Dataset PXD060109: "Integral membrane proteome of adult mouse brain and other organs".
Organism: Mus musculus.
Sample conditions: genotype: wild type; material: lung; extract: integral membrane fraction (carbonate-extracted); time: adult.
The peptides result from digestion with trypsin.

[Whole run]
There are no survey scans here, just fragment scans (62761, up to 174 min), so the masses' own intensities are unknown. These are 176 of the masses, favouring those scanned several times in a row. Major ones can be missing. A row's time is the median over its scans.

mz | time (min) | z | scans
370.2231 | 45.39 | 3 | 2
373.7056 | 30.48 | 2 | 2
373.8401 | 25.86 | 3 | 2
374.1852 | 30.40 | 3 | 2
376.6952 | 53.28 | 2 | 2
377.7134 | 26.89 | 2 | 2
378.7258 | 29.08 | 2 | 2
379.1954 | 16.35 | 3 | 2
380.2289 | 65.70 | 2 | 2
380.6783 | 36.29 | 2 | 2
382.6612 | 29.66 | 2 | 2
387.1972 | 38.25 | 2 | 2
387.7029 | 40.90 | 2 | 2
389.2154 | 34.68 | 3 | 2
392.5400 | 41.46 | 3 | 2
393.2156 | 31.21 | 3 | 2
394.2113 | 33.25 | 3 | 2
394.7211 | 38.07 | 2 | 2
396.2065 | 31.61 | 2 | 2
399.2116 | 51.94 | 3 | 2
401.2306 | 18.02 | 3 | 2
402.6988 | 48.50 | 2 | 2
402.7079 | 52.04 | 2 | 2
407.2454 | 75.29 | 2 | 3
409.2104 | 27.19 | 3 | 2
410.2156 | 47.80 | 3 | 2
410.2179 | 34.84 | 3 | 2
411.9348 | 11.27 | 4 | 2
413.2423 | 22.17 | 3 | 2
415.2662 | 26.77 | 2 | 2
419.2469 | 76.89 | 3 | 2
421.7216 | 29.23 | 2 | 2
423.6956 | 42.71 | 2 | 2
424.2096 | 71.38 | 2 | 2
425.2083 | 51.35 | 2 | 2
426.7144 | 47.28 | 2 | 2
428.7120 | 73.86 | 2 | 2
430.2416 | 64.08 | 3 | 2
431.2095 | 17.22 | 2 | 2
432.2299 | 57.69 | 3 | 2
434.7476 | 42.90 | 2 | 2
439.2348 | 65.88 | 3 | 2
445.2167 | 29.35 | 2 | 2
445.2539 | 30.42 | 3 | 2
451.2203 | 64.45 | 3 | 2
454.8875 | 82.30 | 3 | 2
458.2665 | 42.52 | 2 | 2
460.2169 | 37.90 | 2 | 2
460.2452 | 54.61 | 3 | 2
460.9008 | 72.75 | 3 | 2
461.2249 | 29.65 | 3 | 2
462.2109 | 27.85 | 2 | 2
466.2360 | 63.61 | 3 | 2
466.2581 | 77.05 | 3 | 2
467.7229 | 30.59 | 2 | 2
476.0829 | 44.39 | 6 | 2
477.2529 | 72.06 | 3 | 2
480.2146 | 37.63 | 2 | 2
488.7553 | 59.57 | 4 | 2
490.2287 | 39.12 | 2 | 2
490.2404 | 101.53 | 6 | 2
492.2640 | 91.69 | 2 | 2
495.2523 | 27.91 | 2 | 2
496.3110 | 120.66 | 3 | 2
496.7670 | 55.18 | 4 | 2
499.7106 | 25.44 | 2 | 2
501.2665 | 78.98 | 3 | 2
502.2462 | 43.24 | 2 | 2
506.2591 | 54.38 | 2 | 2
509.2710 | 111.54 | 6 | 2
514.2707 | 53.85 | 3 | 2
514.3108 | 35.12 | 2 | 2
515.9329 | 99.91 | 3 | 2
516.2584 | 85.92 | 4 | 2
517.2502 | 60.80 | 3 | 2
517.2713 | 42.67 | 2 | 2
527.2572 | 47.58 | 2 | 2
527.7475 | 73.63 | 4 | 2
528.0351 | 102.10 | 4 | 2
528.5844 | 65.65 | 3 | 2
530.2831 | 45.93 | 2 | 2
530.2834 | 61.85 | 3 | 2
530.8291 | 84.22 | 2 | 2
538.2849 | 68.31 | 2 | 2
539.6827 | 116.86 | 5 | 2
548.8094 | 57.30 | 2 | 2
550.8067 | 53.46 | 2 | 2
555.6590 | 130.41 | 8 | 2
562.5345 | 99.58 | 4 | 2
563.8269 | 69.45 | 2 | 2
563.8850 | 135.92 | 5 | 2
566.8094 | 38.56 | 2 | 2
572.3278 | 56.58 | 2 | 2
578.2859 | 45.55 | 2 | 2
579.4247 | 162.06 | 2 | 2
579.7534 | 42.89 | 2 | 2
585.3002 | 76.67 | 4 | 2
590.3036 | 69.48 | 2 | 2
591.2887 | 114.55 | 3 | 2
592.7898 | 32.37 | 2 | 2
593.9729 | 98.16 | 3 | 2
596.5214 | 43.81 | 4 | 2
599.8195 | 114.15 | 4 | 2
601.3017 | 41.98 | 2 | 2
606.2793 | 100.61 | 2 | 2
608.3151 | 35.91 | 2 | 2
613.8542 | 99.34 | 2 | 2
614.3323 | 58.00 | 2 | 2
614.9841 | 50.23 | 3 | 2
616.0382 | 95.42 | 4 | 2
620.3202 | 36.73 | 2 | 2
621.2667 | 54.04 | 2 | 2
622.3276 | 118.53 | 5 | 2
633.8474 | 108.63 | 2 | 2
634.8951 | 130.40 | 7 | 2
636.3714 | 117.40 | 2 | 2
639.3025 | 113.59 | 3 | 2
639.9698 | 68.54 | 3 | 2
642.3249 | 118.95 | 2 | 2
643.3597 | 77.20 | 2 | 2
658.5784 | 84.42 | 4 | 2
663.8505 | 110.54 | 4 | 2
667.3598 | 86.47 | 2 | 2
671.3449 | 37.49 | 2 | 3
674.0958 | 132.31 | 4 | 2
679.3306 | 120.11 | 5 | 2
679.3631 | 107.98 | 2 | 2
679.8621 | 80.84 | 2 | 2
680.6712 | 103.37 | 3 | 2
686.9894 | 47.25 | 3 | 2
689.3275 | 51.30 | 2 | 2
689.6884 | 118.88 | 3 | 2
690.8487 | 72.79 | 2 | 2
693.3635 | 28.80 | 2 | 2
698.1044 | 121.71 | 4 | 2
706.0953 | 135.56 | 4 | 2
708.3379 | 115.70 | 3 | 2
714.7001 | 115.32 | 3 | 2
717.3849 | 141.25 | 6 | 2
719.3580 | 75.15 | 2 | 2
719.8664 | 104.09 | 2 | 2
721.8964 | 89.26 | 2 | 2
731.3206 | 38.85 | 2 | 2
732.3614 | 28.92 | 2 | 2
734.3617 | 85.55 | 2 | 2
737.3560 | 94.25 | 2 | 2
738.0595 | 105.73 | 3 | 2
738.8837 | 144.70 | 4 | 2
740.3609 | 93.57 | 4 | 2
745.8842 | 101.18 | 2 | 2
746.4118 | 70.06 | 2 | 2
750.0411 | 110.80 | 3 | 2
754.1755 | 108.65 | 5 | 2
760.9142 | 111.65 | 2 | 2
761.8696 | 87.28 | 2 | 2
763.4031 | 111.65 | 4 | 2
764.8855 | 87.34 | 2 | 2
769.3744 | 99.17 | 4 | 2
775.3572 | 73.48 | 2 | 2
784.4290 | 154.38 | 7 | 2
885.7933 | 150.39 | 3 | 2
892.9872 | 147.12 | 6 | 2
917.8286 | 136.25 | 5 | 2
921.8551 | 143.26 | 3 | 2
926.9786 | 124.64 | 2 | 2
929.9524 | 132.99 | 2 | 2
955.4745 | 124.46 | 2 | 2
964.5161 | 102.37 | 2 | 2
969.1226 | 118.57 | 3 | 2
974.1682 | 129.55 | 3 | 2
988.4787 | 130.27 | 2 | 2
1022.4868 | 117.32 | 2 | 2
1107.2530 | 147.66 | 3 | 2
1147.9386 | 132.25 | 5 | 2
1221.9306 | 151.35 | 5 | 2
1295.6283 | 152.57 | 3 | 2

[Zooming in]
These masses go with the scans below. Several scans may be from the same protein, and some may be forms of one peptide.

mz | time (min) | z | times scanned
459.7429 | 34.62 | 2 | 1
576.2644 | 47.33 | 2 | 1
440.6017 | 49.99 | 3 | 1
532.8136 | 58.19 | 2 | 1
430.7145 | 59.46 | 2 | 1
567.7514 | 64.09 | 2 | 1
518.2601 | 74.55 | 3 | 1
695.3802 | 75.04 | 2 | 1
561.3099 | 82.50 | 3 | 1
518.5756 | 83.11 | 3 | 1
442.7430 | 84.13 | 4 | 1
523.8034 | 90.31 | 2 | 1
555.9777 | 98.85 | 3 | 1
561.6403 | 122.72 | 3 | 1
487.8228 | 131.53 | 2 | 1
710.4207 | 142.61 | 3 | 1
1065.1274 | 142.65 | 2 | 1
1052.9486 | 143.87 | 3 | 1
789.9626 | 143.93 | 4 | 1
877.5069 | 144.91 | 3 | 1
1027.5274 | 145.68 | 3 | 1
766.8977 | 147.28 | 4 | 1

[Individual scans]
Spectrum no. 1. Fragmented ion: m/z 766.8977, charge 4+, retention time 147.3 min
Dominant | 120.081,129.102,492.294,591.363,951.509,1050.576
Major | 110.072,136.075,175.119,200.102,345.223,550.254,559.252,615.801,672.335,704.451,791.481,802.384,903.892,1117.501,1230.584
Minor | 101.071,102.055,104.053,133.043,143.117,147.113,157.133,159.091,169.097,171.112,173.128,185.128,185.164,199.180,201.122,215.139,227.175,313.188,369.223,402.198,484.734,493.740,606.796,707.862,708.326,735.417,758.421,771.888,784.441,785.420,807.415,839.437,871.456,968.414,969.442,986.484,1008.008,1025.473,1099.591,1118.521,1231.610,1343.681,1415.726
Best hit: TEGRPFNPSMLLAQATSNVVC(+57.02)SLVFGIR - very high
Source protein: Cytochrome P450 2S1 (Cyp2s1, Q9DBX6)
Assigned peaks: 101.071 is imm. Q | 102.055 is imm. E | 104.053 is imm. M | 120.081 is imm. F | 133.043 is imm. C(cam) | 143.117 is int. GI-CO | 157.133 is int. LA-CO | 171.112 is int. GI | 173.128 is int. SL-CO | 175.119 is y1 | 185.128 is int. LA | 199.180 is int. LL-CO | 200.102 is int. AQ | 201.122 is int. SL | 227.175 is int. LL | 313.188 is int. LAQ | 345.223 is y3 | 402.198 is int. TSNV | 484.734 is b9-H2O++ | 492.294 is y4 | 493.740 is b9++ | 550.254 is b10-H2O++ | 559.252 is b10++ | 591.363 is y5 | 606.796 is b11-H2O++ | 615.801 is b11++ | 672.335 is b12++ | 704.451 is y6 | 707.862 is b13++ | 771.888 is b14++ | 791.481 is y7 | 802.384 is b7 | 807.415 is b15++ | 951.509 is y8 | 969.442 is b9-NH3 | 986.484 is b9 | 1008.008 is b19++ | 1050.576 is y9 | 1117.501 is b10 | 1230.584 is b11 | 1343.681 is b12

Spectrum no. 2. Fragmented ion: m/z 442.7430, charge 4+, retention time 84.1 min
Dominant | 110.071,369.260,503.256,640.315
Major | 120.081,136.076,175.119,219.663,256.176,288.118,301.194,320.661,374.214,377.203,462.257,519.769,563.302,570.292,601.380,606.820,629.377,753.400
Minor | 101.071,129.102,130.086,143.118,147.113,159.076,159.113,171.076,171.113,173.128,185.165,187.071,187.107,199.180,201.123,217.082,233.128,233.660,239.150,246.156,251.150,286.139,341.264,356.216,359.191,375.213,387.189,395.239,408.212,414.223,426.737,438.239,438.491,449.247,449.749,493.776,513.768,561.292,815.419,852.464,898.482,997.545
Best hit: VRLPYTDAVLHEAQR - very high
Source protein: Cytochrome P450 2S1 (Cyp2s1, Q9DBX6)
Assigned peaks: 101.071 is imm. Q | 110.071 is imm. H | 120.081 is b2-NH3++ | 136.076 is imm. Y | 143.118 is int. AV-CO | 159.076 is int. DA-CO | 171.113 is int. AV | 175.119 is y1 | 187.071 is int. DA | 217.082 is int. TD | 233.660 is b4++ | 239.150 is b2-NH3 | 251.150 is int. LH | 256.176 is b2 | 286.139 is int. DAV | 288.118 is int. TDA | 320.661 is y5++ | 341.264 is a3 | 369.260 is b3 | 374.214 is y3 | 377.203 is y6++ | 387.189 is int. TDAV | 414.223 is b7-H2O++ | 426.737 is y7++ | 438.239 is precursor-H2O++++ | 438.491 is precursor-H2O++++ iso1 | 462.257 is y8++ | 503.256 is y4 | 519.769 is y9++ | 561.292 is y10-H2O++ | 570.292 is y10++ | 601.380 is a5 | 629.377 is b5 | 640.315 is y5 | 753.400 is y6 | 852.464 is y7 | 898.482 is b8-H2O | 997.545 is b9-H2O

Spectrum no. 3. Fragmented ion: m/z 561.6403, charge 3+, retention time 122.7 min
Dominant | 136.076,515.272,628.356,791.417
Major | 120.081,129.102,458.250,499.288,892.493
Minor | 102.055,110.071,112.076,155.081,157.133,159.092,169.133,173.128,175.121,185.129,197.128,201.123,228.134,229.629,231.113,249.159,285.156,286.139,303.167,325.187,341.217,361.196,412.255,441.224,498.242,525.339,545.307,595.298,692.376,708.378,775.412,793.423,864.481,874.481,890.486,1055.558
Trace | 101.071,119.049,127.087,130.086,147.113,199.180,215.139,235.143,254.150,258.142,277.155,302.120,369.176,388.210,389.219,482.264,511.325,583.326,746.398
Best hit: KYGPVFTVYLGPWR - very high
Source protein: Cytochrome P450 2S1 (Cyp2s1, Q9DBX6)
Assigned peaks: 120.081 is imm. F | 127.087 is int. GP-CO | 136.076 is imm. Y | 155.081 is int. GP | 159.092 is imm. W | 169.133 is int. PV-CO | 173.128 is int. TV-CO | 175.121 is y1 | 197.128 is int. PV | 201.123 is int. TV | 229.629 is y3++ | 249.159 is int. YL-CO | 254.150 is int. GPV | 258.142 is y4++ | 277.155 is int. YL | 361.196 is y2 | 388.210 is b7-H2O++ | 441.224 is y3-NH3 | 458.250 is y3 | 498.242 is y4-NH3 | 515.272 is y4 | 545.307 is b5 | 628.356 is y5 | 692.376 is b6 | 775.412 is b7-H2O | 791.417 is y6 | 793.423 is b7 | 874.481 is b8-H2O | 890.486 is y7 | 892.493 is b8 | 1055.558 is b9

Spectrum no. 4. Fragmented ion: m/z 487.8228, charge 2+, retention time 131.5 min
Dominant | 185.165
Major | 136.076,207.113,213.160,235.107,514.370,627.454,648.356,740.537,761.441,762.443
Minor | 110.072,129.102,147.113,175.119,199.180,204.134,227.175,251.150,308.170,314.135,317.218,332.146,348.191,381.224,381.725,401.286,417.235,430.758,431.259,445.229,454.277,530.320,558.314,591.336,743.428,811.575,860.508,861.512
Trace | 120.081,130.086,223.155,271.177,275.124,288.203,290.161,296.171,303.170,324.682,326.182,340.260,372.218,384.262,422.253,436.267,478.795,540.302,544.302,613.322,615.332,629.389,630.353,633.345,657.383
Best hit: YALLLLLR - very high
Source protein: Cytochrome P450 2S1 (Cyp2s1, Q9DBX6)
Assigned peaks: 136.076 is imm. Y | 175.119 is y1 | 207.113 is a2 | 235.107 is b2 | 271.177 is y2-NH3 | 288.203 is y2 | 340.260 is int. LLL | 348.191 is b3 | 384.262 is y3-NH3 | 401.286 is y3 | 514.370 is y4 | 627.454 is y5 | 740.537 is y6 | 811.575 is y7

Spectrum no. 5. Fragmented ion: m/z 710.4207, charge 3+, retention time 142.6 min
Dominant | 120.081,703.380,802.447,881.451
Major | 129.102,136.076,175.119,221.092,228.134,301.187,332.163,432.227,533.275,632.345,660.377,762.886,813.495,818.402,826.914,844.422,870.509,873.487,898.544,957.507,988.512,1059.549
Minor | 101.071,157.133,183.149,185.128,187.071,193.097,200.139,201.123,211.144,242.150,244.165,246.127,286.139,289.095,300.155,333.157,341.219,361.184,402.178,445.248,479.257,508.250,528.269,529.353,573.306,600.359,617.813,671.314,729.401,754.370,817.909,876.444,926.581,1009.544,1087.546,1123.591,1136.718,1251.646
Best hit: GYLPPGPTPLPLLGNLLQLR - high
Source protein: Cytochrome P450 2S1 (Cyp2s1, Q9DBX6)
Assigned peaks: 101.071 is imm. Q | 136.076 is imm. Y | 175.119 is y1 | 193.097 is a2 | 221.092 is b2 | 813.495 is y7 | 898.544 is y17++ | 926.581 is y8 | 1136.718 is y10

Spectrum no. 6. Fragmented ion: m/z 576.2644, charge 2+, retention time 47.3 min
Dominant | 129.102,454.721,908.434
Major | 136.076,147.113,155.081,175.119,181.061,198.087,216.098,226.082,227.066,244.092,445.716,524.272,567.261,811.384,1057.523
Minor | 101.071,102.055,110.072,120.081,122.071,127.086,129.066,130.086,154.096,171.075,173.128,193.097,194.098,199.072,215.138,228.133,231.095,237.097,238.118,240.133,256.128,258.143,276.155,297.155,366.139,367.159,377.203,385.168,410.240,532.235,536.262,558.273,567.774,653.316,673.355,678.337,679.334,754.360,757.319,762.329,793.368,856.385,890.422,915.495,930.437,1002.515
Best hit: QDPGTEFTEK - very high
Source protein: Cytochrome P450 2S1 (Cyp2s1, Q9DBX6)
Assigned peaks: 101.071 is a1 | 102.055 is imm. E | 120.081 is imm. F | 127.086 is int. PG-CO | 129.102 is y1-H2O | 130.086 is y1-NH3 | 147.113 is y1 | 155.081 is int. PG | 216.098 is a2 | 226.082 is b2-H2O | 227.066 is b2-NH3 | 231.095 is int. TE | 238.118 is int. PGT-H2O | 244.092 is b2 | 256.128 is int. PGT | 258.143 is y2-H2O | 276.155 is y2 | 377.203 is y3 | 385.168 is int. PGTE | 445.716 is y8-H2O++ | 454.721 is y8++ | 524.272 is y4 | 567.261 is precursor-H2O++ | 653.316 is y5 | 754.360 is y6 | 757.319 is b7-H2O | 793.368 is y7-H2O | 811.384 is y7 | 890.422 is y8-H2O | 908.434 is y8

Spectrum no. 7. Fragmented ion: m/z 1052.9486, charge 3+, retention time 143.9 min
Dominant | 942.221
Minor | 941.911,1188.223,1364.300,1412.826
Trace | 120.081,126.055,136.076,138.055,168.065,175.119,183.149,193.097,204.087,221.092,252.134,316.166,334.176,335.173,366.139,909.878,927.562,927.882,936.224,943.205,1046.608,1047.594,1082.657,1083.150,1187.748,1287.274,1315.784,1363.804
Best hit: GYLPPGPTPLPLLGNLLQLRPGALYSGLLR - low
Source protein: Cytochrome P450 2S1 (Cyp2s1, Q9DBX6), if the peptide is right
Assigned peaks: 136.076 is imm. Y | 175.119 is y1 | 193.097 is a2 | 221.092 is b2 | 316.166 is b3-H2O | 334.176 is b3 | 1046.608 is y10 | 1082.657 is y20++ | 1083.150 is y20++ iso1 | 1315.784 is y12 | 1363.804 is y26++

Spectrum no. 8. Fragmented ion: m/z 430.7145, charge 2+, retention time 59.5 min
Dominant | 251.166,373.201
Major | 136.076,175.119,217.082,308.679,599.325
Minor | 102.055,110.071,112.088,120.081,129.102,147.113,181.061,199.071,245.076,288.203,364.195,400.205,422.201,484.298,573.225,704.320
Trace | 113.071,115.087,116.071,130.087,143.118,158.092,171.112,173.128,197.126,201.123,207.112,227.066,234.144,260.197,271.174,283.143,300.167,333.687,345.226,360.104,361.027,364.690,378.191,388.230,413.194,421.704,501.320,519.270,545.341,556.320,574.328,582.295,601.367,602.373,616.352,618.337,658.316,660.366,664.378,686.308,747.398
Best hit: DEDGRLR - very high
Source protein: Cytochrome P450 2S1 (Cyp2s1, Q9DBX6) (or a close relative)
Assigned peaks: 102.055 is imm. E | 112.088 is imm. R-NH3 | 158.092 is y1-NH3 | 175.119 is y1 | 217.082 is a2 | 227.066 is b2-H2O | 245.076 is b2 | 251.166 is y4++ | 271.174 is y2-NH3 | 288.203 is y2 | 300.167 is y5-NH3++ | 308.679 is y5++ | 360.104 is b3 | 364.195 is y6-H2O++ | 364.690 is y6-NH3++ | 373.201 is y6++ | 421.704 is precursor-H2O++ | 422.201 is precursor-NH3++ | 484.298 is y4-NH3 | 501.320 is y4 | 573.225 is b5 | 599.325 is y5-NH3 | 616.352 is y5 | 658.316 is a6 | 686.308 is b6

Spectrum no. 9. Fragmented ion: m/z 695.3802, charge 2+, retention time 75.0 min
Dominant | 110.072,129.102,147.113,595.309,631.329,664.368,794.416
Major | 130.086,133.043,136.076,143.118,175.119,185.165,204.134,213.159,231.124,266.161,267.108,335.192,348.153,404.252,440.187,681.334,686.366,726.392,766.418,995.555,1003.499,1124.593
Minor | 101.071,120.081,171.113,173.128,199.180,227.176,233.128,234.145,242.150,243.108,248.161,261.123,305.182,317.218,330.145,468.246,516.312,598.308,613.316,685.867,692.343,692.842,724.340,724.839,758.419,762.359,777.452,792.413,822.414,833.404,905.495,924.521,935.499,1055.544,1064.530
Best hit: KHEAFLPYSLGK - very high
Source protein: Cytochrome P450 2S1 (Cyp2s1, Q9DBX6)
Assigned peaks: 110.072 is imm. H | 120.081 is imm. F | 129.102 is y1-H2O | 130.086 is y1-NH3 | 136.076 is imm. Y | 143.118 is int. LG-CO | 147.113 is y1 | 171.113 is int. LG | 204.134 is y2 | 233.128 is int. PY-CO | 261.123 is int. PY | 266.161 is b2 | 267.108 is int. HE | 317.218 is y3 | 330.145 is int. EAF-H2O | 348.153 is int. EAF | 404.252 is y4 | 613.316 is b5 | 631.329 is y11++ | 664.368 is y6 | 686.366 is precursor-H2O++ | 726.392 is b6 | 777.452 is y7 | 924.521 is y8 | 995.555 is y9 | 1055.544 is b9-H2O | 1124.593 is y10

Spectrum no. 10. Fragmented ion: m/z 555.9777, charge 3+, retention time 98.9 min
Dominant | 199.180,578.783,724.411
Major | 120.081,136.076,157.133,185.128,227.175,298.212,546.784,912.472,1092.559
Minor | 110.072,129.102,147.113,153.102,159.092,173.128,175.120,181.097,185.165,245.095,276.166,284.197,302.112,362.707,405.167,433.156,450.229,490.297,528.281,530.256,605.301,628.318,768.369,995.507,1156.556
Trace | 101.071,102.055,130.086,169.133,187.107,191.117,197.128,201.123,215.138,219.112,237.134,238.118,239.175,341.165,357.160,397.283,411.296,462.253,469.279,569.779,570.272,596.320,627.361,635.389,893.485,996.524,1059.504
Best hit: LLALVPM(+15.99)GMPHTITR - very high
Source protein: Cytochrome P450 2S1 (Cyp2s1, Q9DBX6)
Assigned peaks: 110.072 is imm. H | 157.133 is int. LA-CO | 169.133 is int. VP-CO | 175.120 is y1 | 185.128 is int. LA | 197.128 is int. VP | 199.180 is a2 | 215.138 is int. TI | 227.175 is b2 | 245.095 is int. PM(+15.99) | 276.166 is y2 | 284.197 is int. ALV | 298.212 is b3 | 362.707 is y6++ | 397.283 is int. LALV | 411.296 is b4 | 433.156 is int. PM(+15.99)GM | 490.297 is y4 | 530.256 is y9++ | 546.784 is y10-CH4SO++ | 569.779 is y10-H2O++ | 570.272 is y10-NH3++ | 578.783 is y10++ | 596.320 is y11-CH4SO++ | 627.361 is y5 | 628.318 is y11++ | 724.411 is y6 | 912.472 is y8 | 995.507 is y9-CH4SO | 1059.504 is y9 | 1092.559 is y10-CH4SO | 1156.556 is y10

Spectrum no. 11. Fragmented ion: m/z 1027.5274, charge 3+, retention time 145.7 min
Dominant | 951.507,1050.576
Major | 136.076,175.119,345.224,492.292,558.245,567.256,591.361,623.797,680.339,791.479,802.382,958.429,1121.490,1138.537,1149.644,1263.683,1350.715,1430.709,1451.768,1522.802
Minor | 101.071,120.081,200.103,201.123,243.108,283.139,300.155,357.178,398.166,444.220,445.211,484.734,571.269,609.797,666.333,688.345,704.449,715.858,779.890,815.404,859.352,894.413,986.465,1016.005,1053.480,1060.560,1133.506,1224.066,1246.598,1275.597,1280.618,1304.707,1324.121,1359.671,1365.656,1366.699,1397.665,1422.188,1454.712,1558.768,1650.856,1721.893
Compared with scan 1, this peptide measures about 16.00 Da heavier. Shared peaks include that scan's y1, y3, y4, y5, y6, y7, y8 and y9. Shifted by that mass, divided by the ion's charge: that scan's b10 to 1133.506, b10++ to 567.256, b11 to 1246.598, b11++ to 623.797, b12 to 1359.671.
Best hit: TEGRPFNPSM(+15.99)LLAQATSNVVC(+57.02)SLVFGIR - very high
Source protein: Cytochrome P450 2S1 (Cyp2s1, Q9DBX6)
Assigned peaks: 101.071 is imm. Q | 120.081 is imm. F | 175.119 is y1 | 200.103 is int. AQ | 201.123 is int. SL | 345.224 is y3 | 444.220 is b4 | 445.211 is int. PSM(+15.99)L | 484.734 is b9-H2O++ | 492.292 is y4 | 558.245 is b10-H2O++ | 567.256 is b10++ | 591.361 is y5 | 623.797 is b11++ | 680.339 is b12++ | 688.345 is b6 | 704.449 is y6 | 715.858 is b13++ | 779.890 is b14++ | 791.479 is y7 | 802.382 is b7 | 815.404 is b15++ | 951.507 is y8 | 986.465 is b9 | 1016.005 is b19++ | 1050.576 is y9 | 1133.506 is b10 | 1149.644 is y10 | 1246.598 is b11 | 1263.683 is y11 | 1350.715 is y12 | 1359.671 is b12 | 1430.709 is b13 | 1451.768 is y13 | 1522.802 is y14 | 1558.768 is b14 | 1650.856 is y15 | 1721.893 is y16

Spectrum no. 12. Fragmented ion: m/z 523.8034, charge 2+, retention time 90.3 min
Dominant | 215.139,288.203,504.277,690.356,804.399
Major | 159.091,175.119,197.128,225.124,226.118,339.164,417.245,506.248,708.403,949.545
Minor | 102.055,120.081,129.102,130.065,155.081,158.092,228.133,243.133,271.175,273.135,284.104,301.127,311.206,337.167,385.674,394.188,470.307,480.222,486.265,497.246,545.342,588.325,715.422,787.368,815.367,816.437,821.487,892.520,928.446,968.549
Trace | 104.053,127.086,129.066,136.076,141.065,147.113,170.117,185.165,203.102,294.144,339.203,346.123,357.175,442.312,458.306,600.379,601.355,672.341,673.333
Best hit: PGALYSGLLR - very high
Source protein: Cytochrome P450 2S1 (Cyp2s1, Q9DBX6)
Assigned peaks: 127.086 is a2 | 136.076 is imm. Y | 155.081 is b2 | 158.092 is y1-NH3 | 175.119 is y1 | 226.118 is b3 | 271.175 is y2-NH3 | 288.203 is y2 | 311.206 is a4 | 339.203 is b4 | 458.306 is y4 | 545.342 is y5 | 708.403 is y6 | 821.487 is y7 | 892.520 is y8 | 949.545 is y9

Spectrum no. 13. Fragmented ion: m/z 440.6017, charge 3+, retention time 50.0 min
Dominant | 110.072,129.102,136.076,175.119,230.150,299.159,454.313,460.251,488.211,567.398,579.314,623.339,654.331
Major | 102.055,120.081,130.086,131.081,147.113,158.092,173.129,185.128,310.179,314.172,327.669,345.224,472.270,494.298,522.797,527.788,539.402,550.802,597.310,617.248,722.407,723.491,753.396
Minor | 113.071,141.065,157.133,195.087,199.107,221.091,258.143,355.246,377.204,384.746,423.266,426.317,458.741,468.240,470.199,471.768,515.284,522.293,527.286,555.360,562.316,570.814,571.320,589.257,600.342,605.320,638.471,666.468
Best hit: RVVVLVGHDAVR - very high
Source protein: Cytochrome P450 2S1 (Cyp2s1, Q9DBX6)
Assigned peaks: 110.072 is imm. H | 120.081 is b2-NH3++ | 158.092 is y1-NH3 | 175.119 is y1 | 299.159 is y5++ | 327.669 is y6++ | 345.224 is y3 | 355.246 is b3 | 377.204 is y7++ | 426.317 is a4 | 454.313 is b4 | 460.251 is y4 | 539.402 is a5 | 567.398 is b5 | 597.310 is y5 | 638.471 is a6 | 654.331 is y6 | 666.468 is b6 | 723.491 is b7 | 753.396 is y7

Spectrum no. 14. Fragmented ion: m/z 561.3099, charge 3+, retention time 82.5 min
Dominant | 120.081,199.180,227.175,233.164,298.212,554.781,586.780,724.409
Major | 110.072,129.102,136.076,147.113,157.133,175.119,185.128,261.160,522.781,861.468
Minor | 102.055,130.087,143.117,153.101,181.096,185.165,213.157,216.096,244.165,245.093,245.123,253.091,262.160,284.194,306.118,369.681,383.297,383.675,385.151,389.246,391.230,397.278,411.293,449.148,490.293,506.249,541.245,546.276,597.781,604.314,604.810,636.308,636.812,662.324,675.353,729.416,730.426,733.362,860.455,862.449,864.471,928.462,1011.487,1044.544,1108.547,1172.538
Against scan 10, this peptide measures about 16.00 Da heavier. Recurring here: scan 10's b2, b3, b4, y1, y4 and y6. Moved by the same mass, divided by the ion's charge: scan 10's y8 to 928.462, y10 to 1172.538, y10++ to 586.780, y11++ to 636.308.
Best hit: LLALVPM(+15.99)GM(+15.99)PHTITR - very high
Source protein: Cytochrome P450 2S1 (Cyp2s1, Q9DBX6)
Assigned peaks: 110.072 is imm. H | 175.119 is y1 | 199.180 is a2 | 227.175 is b2 | 284.194 is int. ALV | 298.212 is b3 | 383.297 is a4 | 389.246 is y3 | 397.278 is int. LALV | 411.293 is b4 | 449.148 is int. PM(+15.99)GM(+15.99) | 490.293 is y4 | 554.781 is y10-CH4SO++ | 586.780 is y10++ | 604.314 is y11-CH4SO++ | 604.810 is y11-CH4SO++ iso1 | 636.308 is y11++ | 636.812 is y11++ iso1 | 724.409 is y6 | 928.462 is y8 | 1108.547 is y10-CH4SO | 1172.538 is y10

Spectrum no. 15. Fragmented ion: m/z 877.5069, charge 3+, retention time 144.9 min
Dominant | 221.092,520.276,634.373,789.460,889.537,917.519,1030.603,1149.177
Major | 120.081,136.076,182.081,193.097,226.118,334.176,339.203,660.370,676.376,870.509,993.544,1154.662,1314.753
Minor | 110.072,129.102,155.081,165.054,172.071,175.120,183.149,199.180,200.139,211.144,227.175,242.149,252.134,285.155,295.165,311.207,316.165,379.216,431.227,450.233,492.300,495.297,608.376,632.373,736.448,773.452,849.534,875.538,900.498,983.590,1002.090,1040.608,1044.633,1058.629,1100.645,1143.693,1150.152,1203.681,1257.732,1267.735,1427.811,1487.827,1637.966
Relative to scan 5, the neutral mass is about 501.26 Da heavier. Shared peaks include scan 5's b2. Moved by the same mass, divided by the ion's charge: scan 5's y1 to 676.376 (y6 here), y7 to 1314.753 (y12 here), y10 to 1637.966 (y15 here), y17++ to 1149.177 (y22++ here).
Best hit: GYLPPGPTPLPLLGNLLQLRPGALY - very high
Source protein: Cytochrome P450 2S1 (Cyp2s1, Q9DBX6)
Assigned peaks: 136.076 is imm. Y | 155.081 is int. PG | 172.071 is int. GN | 182.081 is y1 | 183.149 is int. LP-CO | 193.097 is a2 | 199.180 is int. LL-CO | 211.144 is int. LP | 221.092 is b2 | 226.118 is int. PGA | 227.175 is int. LL | 242.149 is int. LQ | 252.134 is int. PPG | 285.155 is int. LGN | 295.165 is y2 | 316.165 is b3-H2O | 334.176 is b3 | 339.203 is int. PGAL | 431.227 is b4 | 450.233 is int. PPGPT | 520.276 is y5 | 608.376 is int. PLLGNL | 676.376 is y6 | 789.460 is y7 | 900.498 is y8-NH3 | 917.519 is y8 | 993.544 is b10 | 1030.603 is y9 | 1100.645 is y21++ | 1143.693 is y10 | 1149.177 is y22++ | 1203.681 is b12 | 1257.732 is y11 | 1314.753 is y12 | 1487.827 is b15 | 1637.966 is y15

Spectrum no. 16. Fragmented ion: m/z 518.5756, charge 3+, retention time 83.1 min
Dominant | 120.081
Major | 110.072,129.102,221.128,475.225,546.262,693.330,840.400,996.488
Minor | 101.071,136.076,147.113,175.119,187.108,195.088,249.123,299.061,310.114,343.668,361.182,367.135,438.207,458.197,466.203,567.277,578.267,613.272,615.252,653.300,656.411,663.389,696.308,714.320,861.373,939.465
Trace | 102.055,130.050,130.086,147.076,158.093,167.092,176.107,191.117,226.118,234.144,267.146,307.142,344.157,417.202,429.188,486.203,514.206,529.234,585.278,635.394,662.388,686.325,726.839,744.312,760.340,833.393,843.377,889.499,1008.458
Best hit: TFDGHGVFFANGER - very high
Source protein: Cytochrome P450 2S1 (Cyp2s1, Q9DBX6)
Assigned peaks: 102.055 is imm. E | 110.072 is imm. H | 120.081 is imm. F | 158.093 is y1-NH3 | 167.092 is int. GH-CO | 175.119 is y1 | 195.088 is int. GH | 221.128 is a2 | 249.123 is b2 | 310.114 is int. DGH | 344.157 is y3-NH3 | 361.182 is y3 | 367.135 is int. DGHG | 458.197 is y4-NH3 | 475.225 is y4 | 529.234 is y5-NH3 | 546.262 is y5 | 567.277 is y10++ | 615.252 is b6 | 653.300 is y12++ | 686.325 is a7 | 693.330 is y6 | 696.308 is b7-H2O | 714.320 is b7 | 726.839 is y13++ | 840.400 is y7 | 843.377 is b8-H2O | 939.465 is y8 | 996.488 is y9 | 1008.458 is b9

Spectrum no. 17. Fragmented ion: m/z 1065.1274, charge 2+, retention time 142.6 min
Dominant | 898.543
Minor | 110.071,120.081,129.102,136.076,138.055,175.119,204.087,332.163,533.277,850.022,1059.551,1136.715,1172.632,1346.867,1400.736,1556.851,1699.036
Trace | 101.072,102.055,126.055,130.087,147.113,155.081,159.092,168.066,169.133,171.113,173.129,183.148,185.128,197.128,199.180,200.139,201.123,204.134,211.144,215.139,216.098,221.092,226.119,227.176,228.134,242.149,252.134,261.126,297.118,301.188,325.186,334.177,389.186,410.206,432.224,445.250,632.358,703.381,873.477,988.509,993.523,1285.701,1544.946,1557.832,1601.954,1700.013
The same neutral mass as scan 5, at another charge and at about the same time. Recurring here: scan 5's b2, y1, y10 and y17++.
Best hit: GYLPPGPTPLPLLGNLLQLR - high
Source protein: Cytochrome P450 2S1 (Cyp2s1, Q9DBX6)
Assigned peaks: 101.072 is imm. Q | 136.076 is imm. Y | 155.081 is int. PG | 171.113 is int. LG | 175.119 is y1 | 183.148 is int. LP-CO | 199.180 is int. LL-CO | 200.139 is int. NL-CO | 211.144 is int. LP | 221.092 is b2 | 227.176 is int. LL | 228.134 is int. NL | 242.149 is int. LQ | 252.134 is int. PPG | 334.177 is b3 | 850.022 is y16++ | 898.543 is y17++ | 993.523 is b10 | 1136.715 is y10 | 1346.867 is y12 | 1544.946 is y14 | 1601.954 is y15 | 1699.036 is y16

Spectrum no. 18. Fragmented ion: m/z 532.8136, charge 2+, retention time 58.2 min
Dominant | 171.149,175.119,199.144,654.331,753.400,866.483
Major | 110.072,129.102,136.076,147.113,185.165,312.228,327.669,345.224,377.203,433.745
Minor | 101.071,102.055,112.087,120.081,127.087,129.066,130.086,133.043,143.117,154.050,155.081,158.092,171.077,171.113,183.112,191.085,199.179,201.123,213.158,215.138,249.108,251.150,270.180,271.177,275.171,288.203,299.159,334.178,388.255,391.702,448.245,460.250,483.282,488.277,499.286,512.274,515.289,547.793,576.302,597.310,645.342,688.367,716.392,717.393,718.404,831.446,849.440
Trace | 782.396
Relative to scan 13, this peptide measures about 255.17 Da lighter. The peaks in common include that scan's y3, y4, y5, y5++, y6, y6++, y7 and y7++. Shifted by that mass: scan 13's b4 to 199.144 (b2 here), b5 to 312.228 (b3 here).
Best hit: VVLVGHDAVR - very high
Source protein: Cytochrome P450 2S1 (Cyp2s1, Q9DBX6)
Assigned peaks: 110.072 is imm. H | 112.087 is imm. R-NH3 | 143.117 is int. AV-CO | 158.092 is y1-NH3 | 171.113 is int. AV | 171.149 is a2 | 175.119 is y1 | 185.165 is int. VL-CO | 199.144 is b2 | 213.158 is int. VL | 270.180 is int. LVG | 299.159 is y5++ | 312.228 is b3 | 327.669 is y6++ | 345.224 is y3 | 377.203 is y7++ | 433.745 is y8++ | 460.250 is y4 | 483.282 is y9++ | 597.310 is y5 | 654.331 is y6 | 753.400 is y7 | 866.483 is y8

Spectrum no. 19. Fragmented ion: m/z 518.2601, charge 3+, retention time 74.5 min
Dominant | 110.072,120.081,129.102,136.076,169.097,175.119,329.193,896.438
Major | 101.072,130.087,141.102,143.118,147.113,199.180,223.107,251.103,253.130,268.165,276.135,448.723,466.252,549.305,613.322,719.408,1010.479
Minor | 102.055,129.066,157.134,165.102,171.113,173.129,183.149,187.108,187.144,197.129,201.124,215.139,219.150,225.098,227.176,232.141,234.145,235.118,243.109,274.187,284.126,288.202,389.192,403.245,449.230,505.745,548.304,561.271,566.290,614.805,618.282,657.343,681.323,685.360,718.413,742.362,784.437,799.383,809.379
Best hit: PAVFQNPGEFHPGR - very high
Source protein: Cytochrome P450 2S1 (Cyp2s1, Q9DBX6)
Assigned peaks: 101.072 is imm. Q | 102.055 is imm. E | 110.072 is imm. H | 120.081 is imm. F | 141.102 is a2 | 143.118 is int. AV-CO | 165.102 is y3++ | 169.097 is b2 | 171.113 is int. AV | 175.119 is y1 | 232.141 is y2 | 235.118 is int. HP | 243.109 is int. QN | 268.165 is b3 | 276.135 is int. FQ | 284.126 is int. PGE | 329.193 is y3 | 448.723 is y8++ | 449.230 is y4-NH3 | 466.252 is y4 | 505.745 is y9++ | 613.322 is y5 | 681.323 is b13-NH3++ | 742.362 is y6 | 799.383 is y7 | 896.438 is y8 | 1010.479 is y9

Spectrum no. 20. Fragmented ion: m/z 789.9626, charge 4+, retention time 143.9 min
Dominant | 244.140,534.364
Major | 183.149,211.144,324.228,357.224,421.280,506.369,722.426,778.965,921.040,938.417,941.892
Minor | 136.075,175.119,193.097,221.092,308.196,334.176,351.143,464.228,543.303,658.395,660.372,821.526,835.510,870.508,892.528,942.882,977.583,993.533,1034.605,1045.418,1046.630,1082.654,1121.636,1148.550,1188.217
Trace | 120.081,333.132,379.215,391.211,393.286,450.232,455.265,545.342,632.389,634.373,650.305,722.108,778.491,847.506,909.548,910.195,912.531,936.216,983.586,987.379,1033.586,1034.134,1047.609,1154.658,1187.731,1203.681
Relative to scan 15, this peptide measures about 526.32 Da heavier. Shared peaks include scan 15's b2, b3, b10 and b12.
Best hit: GYLPPGPTPLPLLGNLLQLRPGALYSGLLR - very high
Source protein: Cytochrome P450 2S1 (Cyp2s1, Q9DBX6)
Assigned peaks: 136.075 is imm. Y | 175.119 is y1 | 193.097 is a2 | 221.092 is b2 | 308.196 is int. LPP | 324.228 is int. LPL | 334.176 is b3 | 421.280 is int. PLPL | 450.232 is int. PPGPT | 534.364 is int. PLPLL | 545.342 is y5 | 658.395 is y12++ | 722.108 is y20+++ | 722.426 is y13++ | 778.965 is y14++ | 835.510 is y15++ | 892.528 is y8 | 909.548 is y26+++ | 912.531 is y17-NH3++ | 921.040 is y17++ | 941.892 is y27+++ | 977.583 is y18++ | 993.533 is b10 | 1034.134 is y19++ | 1047.609 is b20-NH3++ | 1082.654 is y20++ | 1187.731 is y22++ | 1203.681 is b12

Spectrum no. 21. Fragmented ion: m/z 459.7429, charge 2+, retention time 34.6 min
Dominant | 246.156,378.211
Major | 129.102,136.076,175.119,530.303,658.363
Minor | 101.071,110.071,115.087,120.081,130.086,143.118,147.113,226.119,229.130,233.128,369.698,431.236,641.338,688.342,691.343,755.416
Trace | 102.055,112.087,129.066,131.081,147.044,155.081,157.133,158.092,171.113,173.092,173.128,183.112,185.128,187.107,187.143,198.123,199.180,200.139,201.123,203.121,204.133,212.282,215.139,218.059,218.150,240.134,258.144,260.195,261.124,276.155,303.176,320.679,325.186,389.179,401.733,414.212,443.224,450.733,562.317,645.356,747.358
Best hit: YPQVQQR - very high
Source protein: Cytochrome P450 2S1 (Cyp2s1, Q9DBX6)
Assigned peaks: 101.071 is imm. Q | 112.087 is imm. R-NH3 | 136.076 is imm. Y | 158.092 is y1-NH3 | 175.119 is y1 | 198.123 is int. PQ-CO | 226.119 is int. PQ | 233.128 is a2 | 261.124 is b2 | 303.176 is y2 | 325.186 is int. PQV | 369.698 is y6-NH3++ | 378.211 is y6++ | 389.179 is b3 | 414.212 is y3-NH3 | 431.236 is y3 | 450.733 is precursor-H2O++ | 530.303 is y4 | 641.338 is y5-NH3 | 658.363 is y5 | 755.416 is y6

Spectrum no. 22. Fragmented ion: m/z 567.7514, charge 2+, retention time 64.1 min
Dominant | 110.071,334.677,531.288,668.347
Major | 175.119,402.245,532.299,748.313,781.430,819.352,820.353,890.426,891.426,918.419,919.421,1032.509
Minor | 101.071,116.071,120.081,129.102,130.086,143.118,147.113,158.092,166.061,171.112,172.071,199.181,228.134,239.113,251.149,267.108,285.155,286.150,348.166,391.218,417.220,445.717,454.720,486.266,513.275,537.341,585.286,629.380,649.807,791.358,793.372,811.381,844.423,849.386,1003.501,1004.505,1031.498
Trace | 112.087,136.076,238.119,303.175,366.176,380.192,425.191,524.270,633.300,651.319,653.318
Against scan 6, this peptide measures about 17.03 Da lighter. Shared peaks include scan 6's y1, y4, y5, y7 and y8++.
Best hit: (-17.03)-QDPGTEFTEK - high
Source protein: Cytochrome P450 2S1 (Cyp2s1, Q9DBX6)
Assigned peaks: 101.071 is imm. Q | 120.081 is imm. F | 129.102 is y1-H2O | 130.086 is y1-NH3 | 147.113 is y1 | 445.717 is y8-H2O++ | 454.720 is y8++ | 524.270 is y4 | 653.318 is y5 | 793.372 is y7-H2O | 811.381 is y7 | 890.426 is y8-H2O

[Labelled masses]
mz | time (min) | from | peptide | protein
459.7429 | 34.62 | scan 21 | YPQVQQR | Cyp2s1
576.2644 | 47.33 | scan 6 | QDPGTEFTEK | Cyp2s1
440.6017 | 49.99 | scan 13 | RVVVLVGHDAVR | Cyp2s1
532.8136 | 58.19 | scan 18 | VVLVGHDAVR | Cyp2s1
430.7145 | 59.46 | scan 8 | DEDGRLR | Cyp2s1 (or a close relative)
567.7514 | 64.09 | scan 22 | (-17.03)-QDPGTEFTEK | Cyp2s1
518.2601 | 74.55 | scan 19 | PAVFQNPGEFHPGR | Cyp2s1
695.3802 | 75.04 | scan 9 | KHEAFLPYSLGK | Cyp2s1
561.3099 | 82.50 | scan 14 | LLALVPM(+15.99)GM(+15.99)PHTITR | Cyp2s1
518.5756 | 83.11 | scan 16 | TFDGHGVFFANGER | Cyp2s1
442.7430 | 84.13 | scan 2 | VRLPYTDAVLHEAQR | Cyp2s1
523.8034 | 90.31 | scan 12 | PGALYSGLLR | Cyp2s1
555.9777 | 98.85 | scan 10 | LLALVPM(+15.99)GMPHTITR | Cyp2s1
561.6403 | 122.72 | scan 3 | KYGPVFTVYLGPWR | Cyp2s1
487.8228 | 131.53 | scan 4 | YALLLLLR | Cyp2s1
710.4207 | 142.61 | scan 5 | GYLPPGPTPLPLLGNLLQLR | Cyp2s1
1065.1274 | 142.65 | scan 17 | GYLPPGPTPLPLLGNLLQLR | Cyp2s1
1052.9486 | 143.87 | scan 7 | GYLPPGPTPLPLLGNLLQLRPGALYSGLLR (uncertain) | Cyp2s1, if the peptide is right
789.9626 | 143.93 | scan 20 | GYLPPGPTPLPLLGNLLQLRPGALYSGLLR | Cyp2s1
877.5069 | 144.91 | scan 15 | GYLPPGPTPLPLLGNLLQLRPGALY | Cyp2s1
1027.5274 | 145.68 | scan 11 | TEGRPFNPSM(+15.99)LLAQATSNVVC(+57.02)SLVFGIR | Cyp2s1
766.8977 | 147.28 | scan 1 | TEGRPFNPSMLLAQATSNVVC(+57.02)SLVFGIR | Cyp2s1

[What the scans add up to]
- Scans 1, 2, 3, 4, 5, 6, 8, 9, 10, 11, 12, 13, 14, 15, 16, 17, 18, 19, 20, 21 and 22: 17 peptides of Cytochrome P450 2S1 (Cyp2s1, Q9DBX6). These scans cover residues 31-60, 64-89, 111-124, 164-191, 282-291, 314-328, 349-378, 404-417 and 420-438 of its 501 residues. 1 of the peptides could also come from a close relative. Scan 7 may belong here too.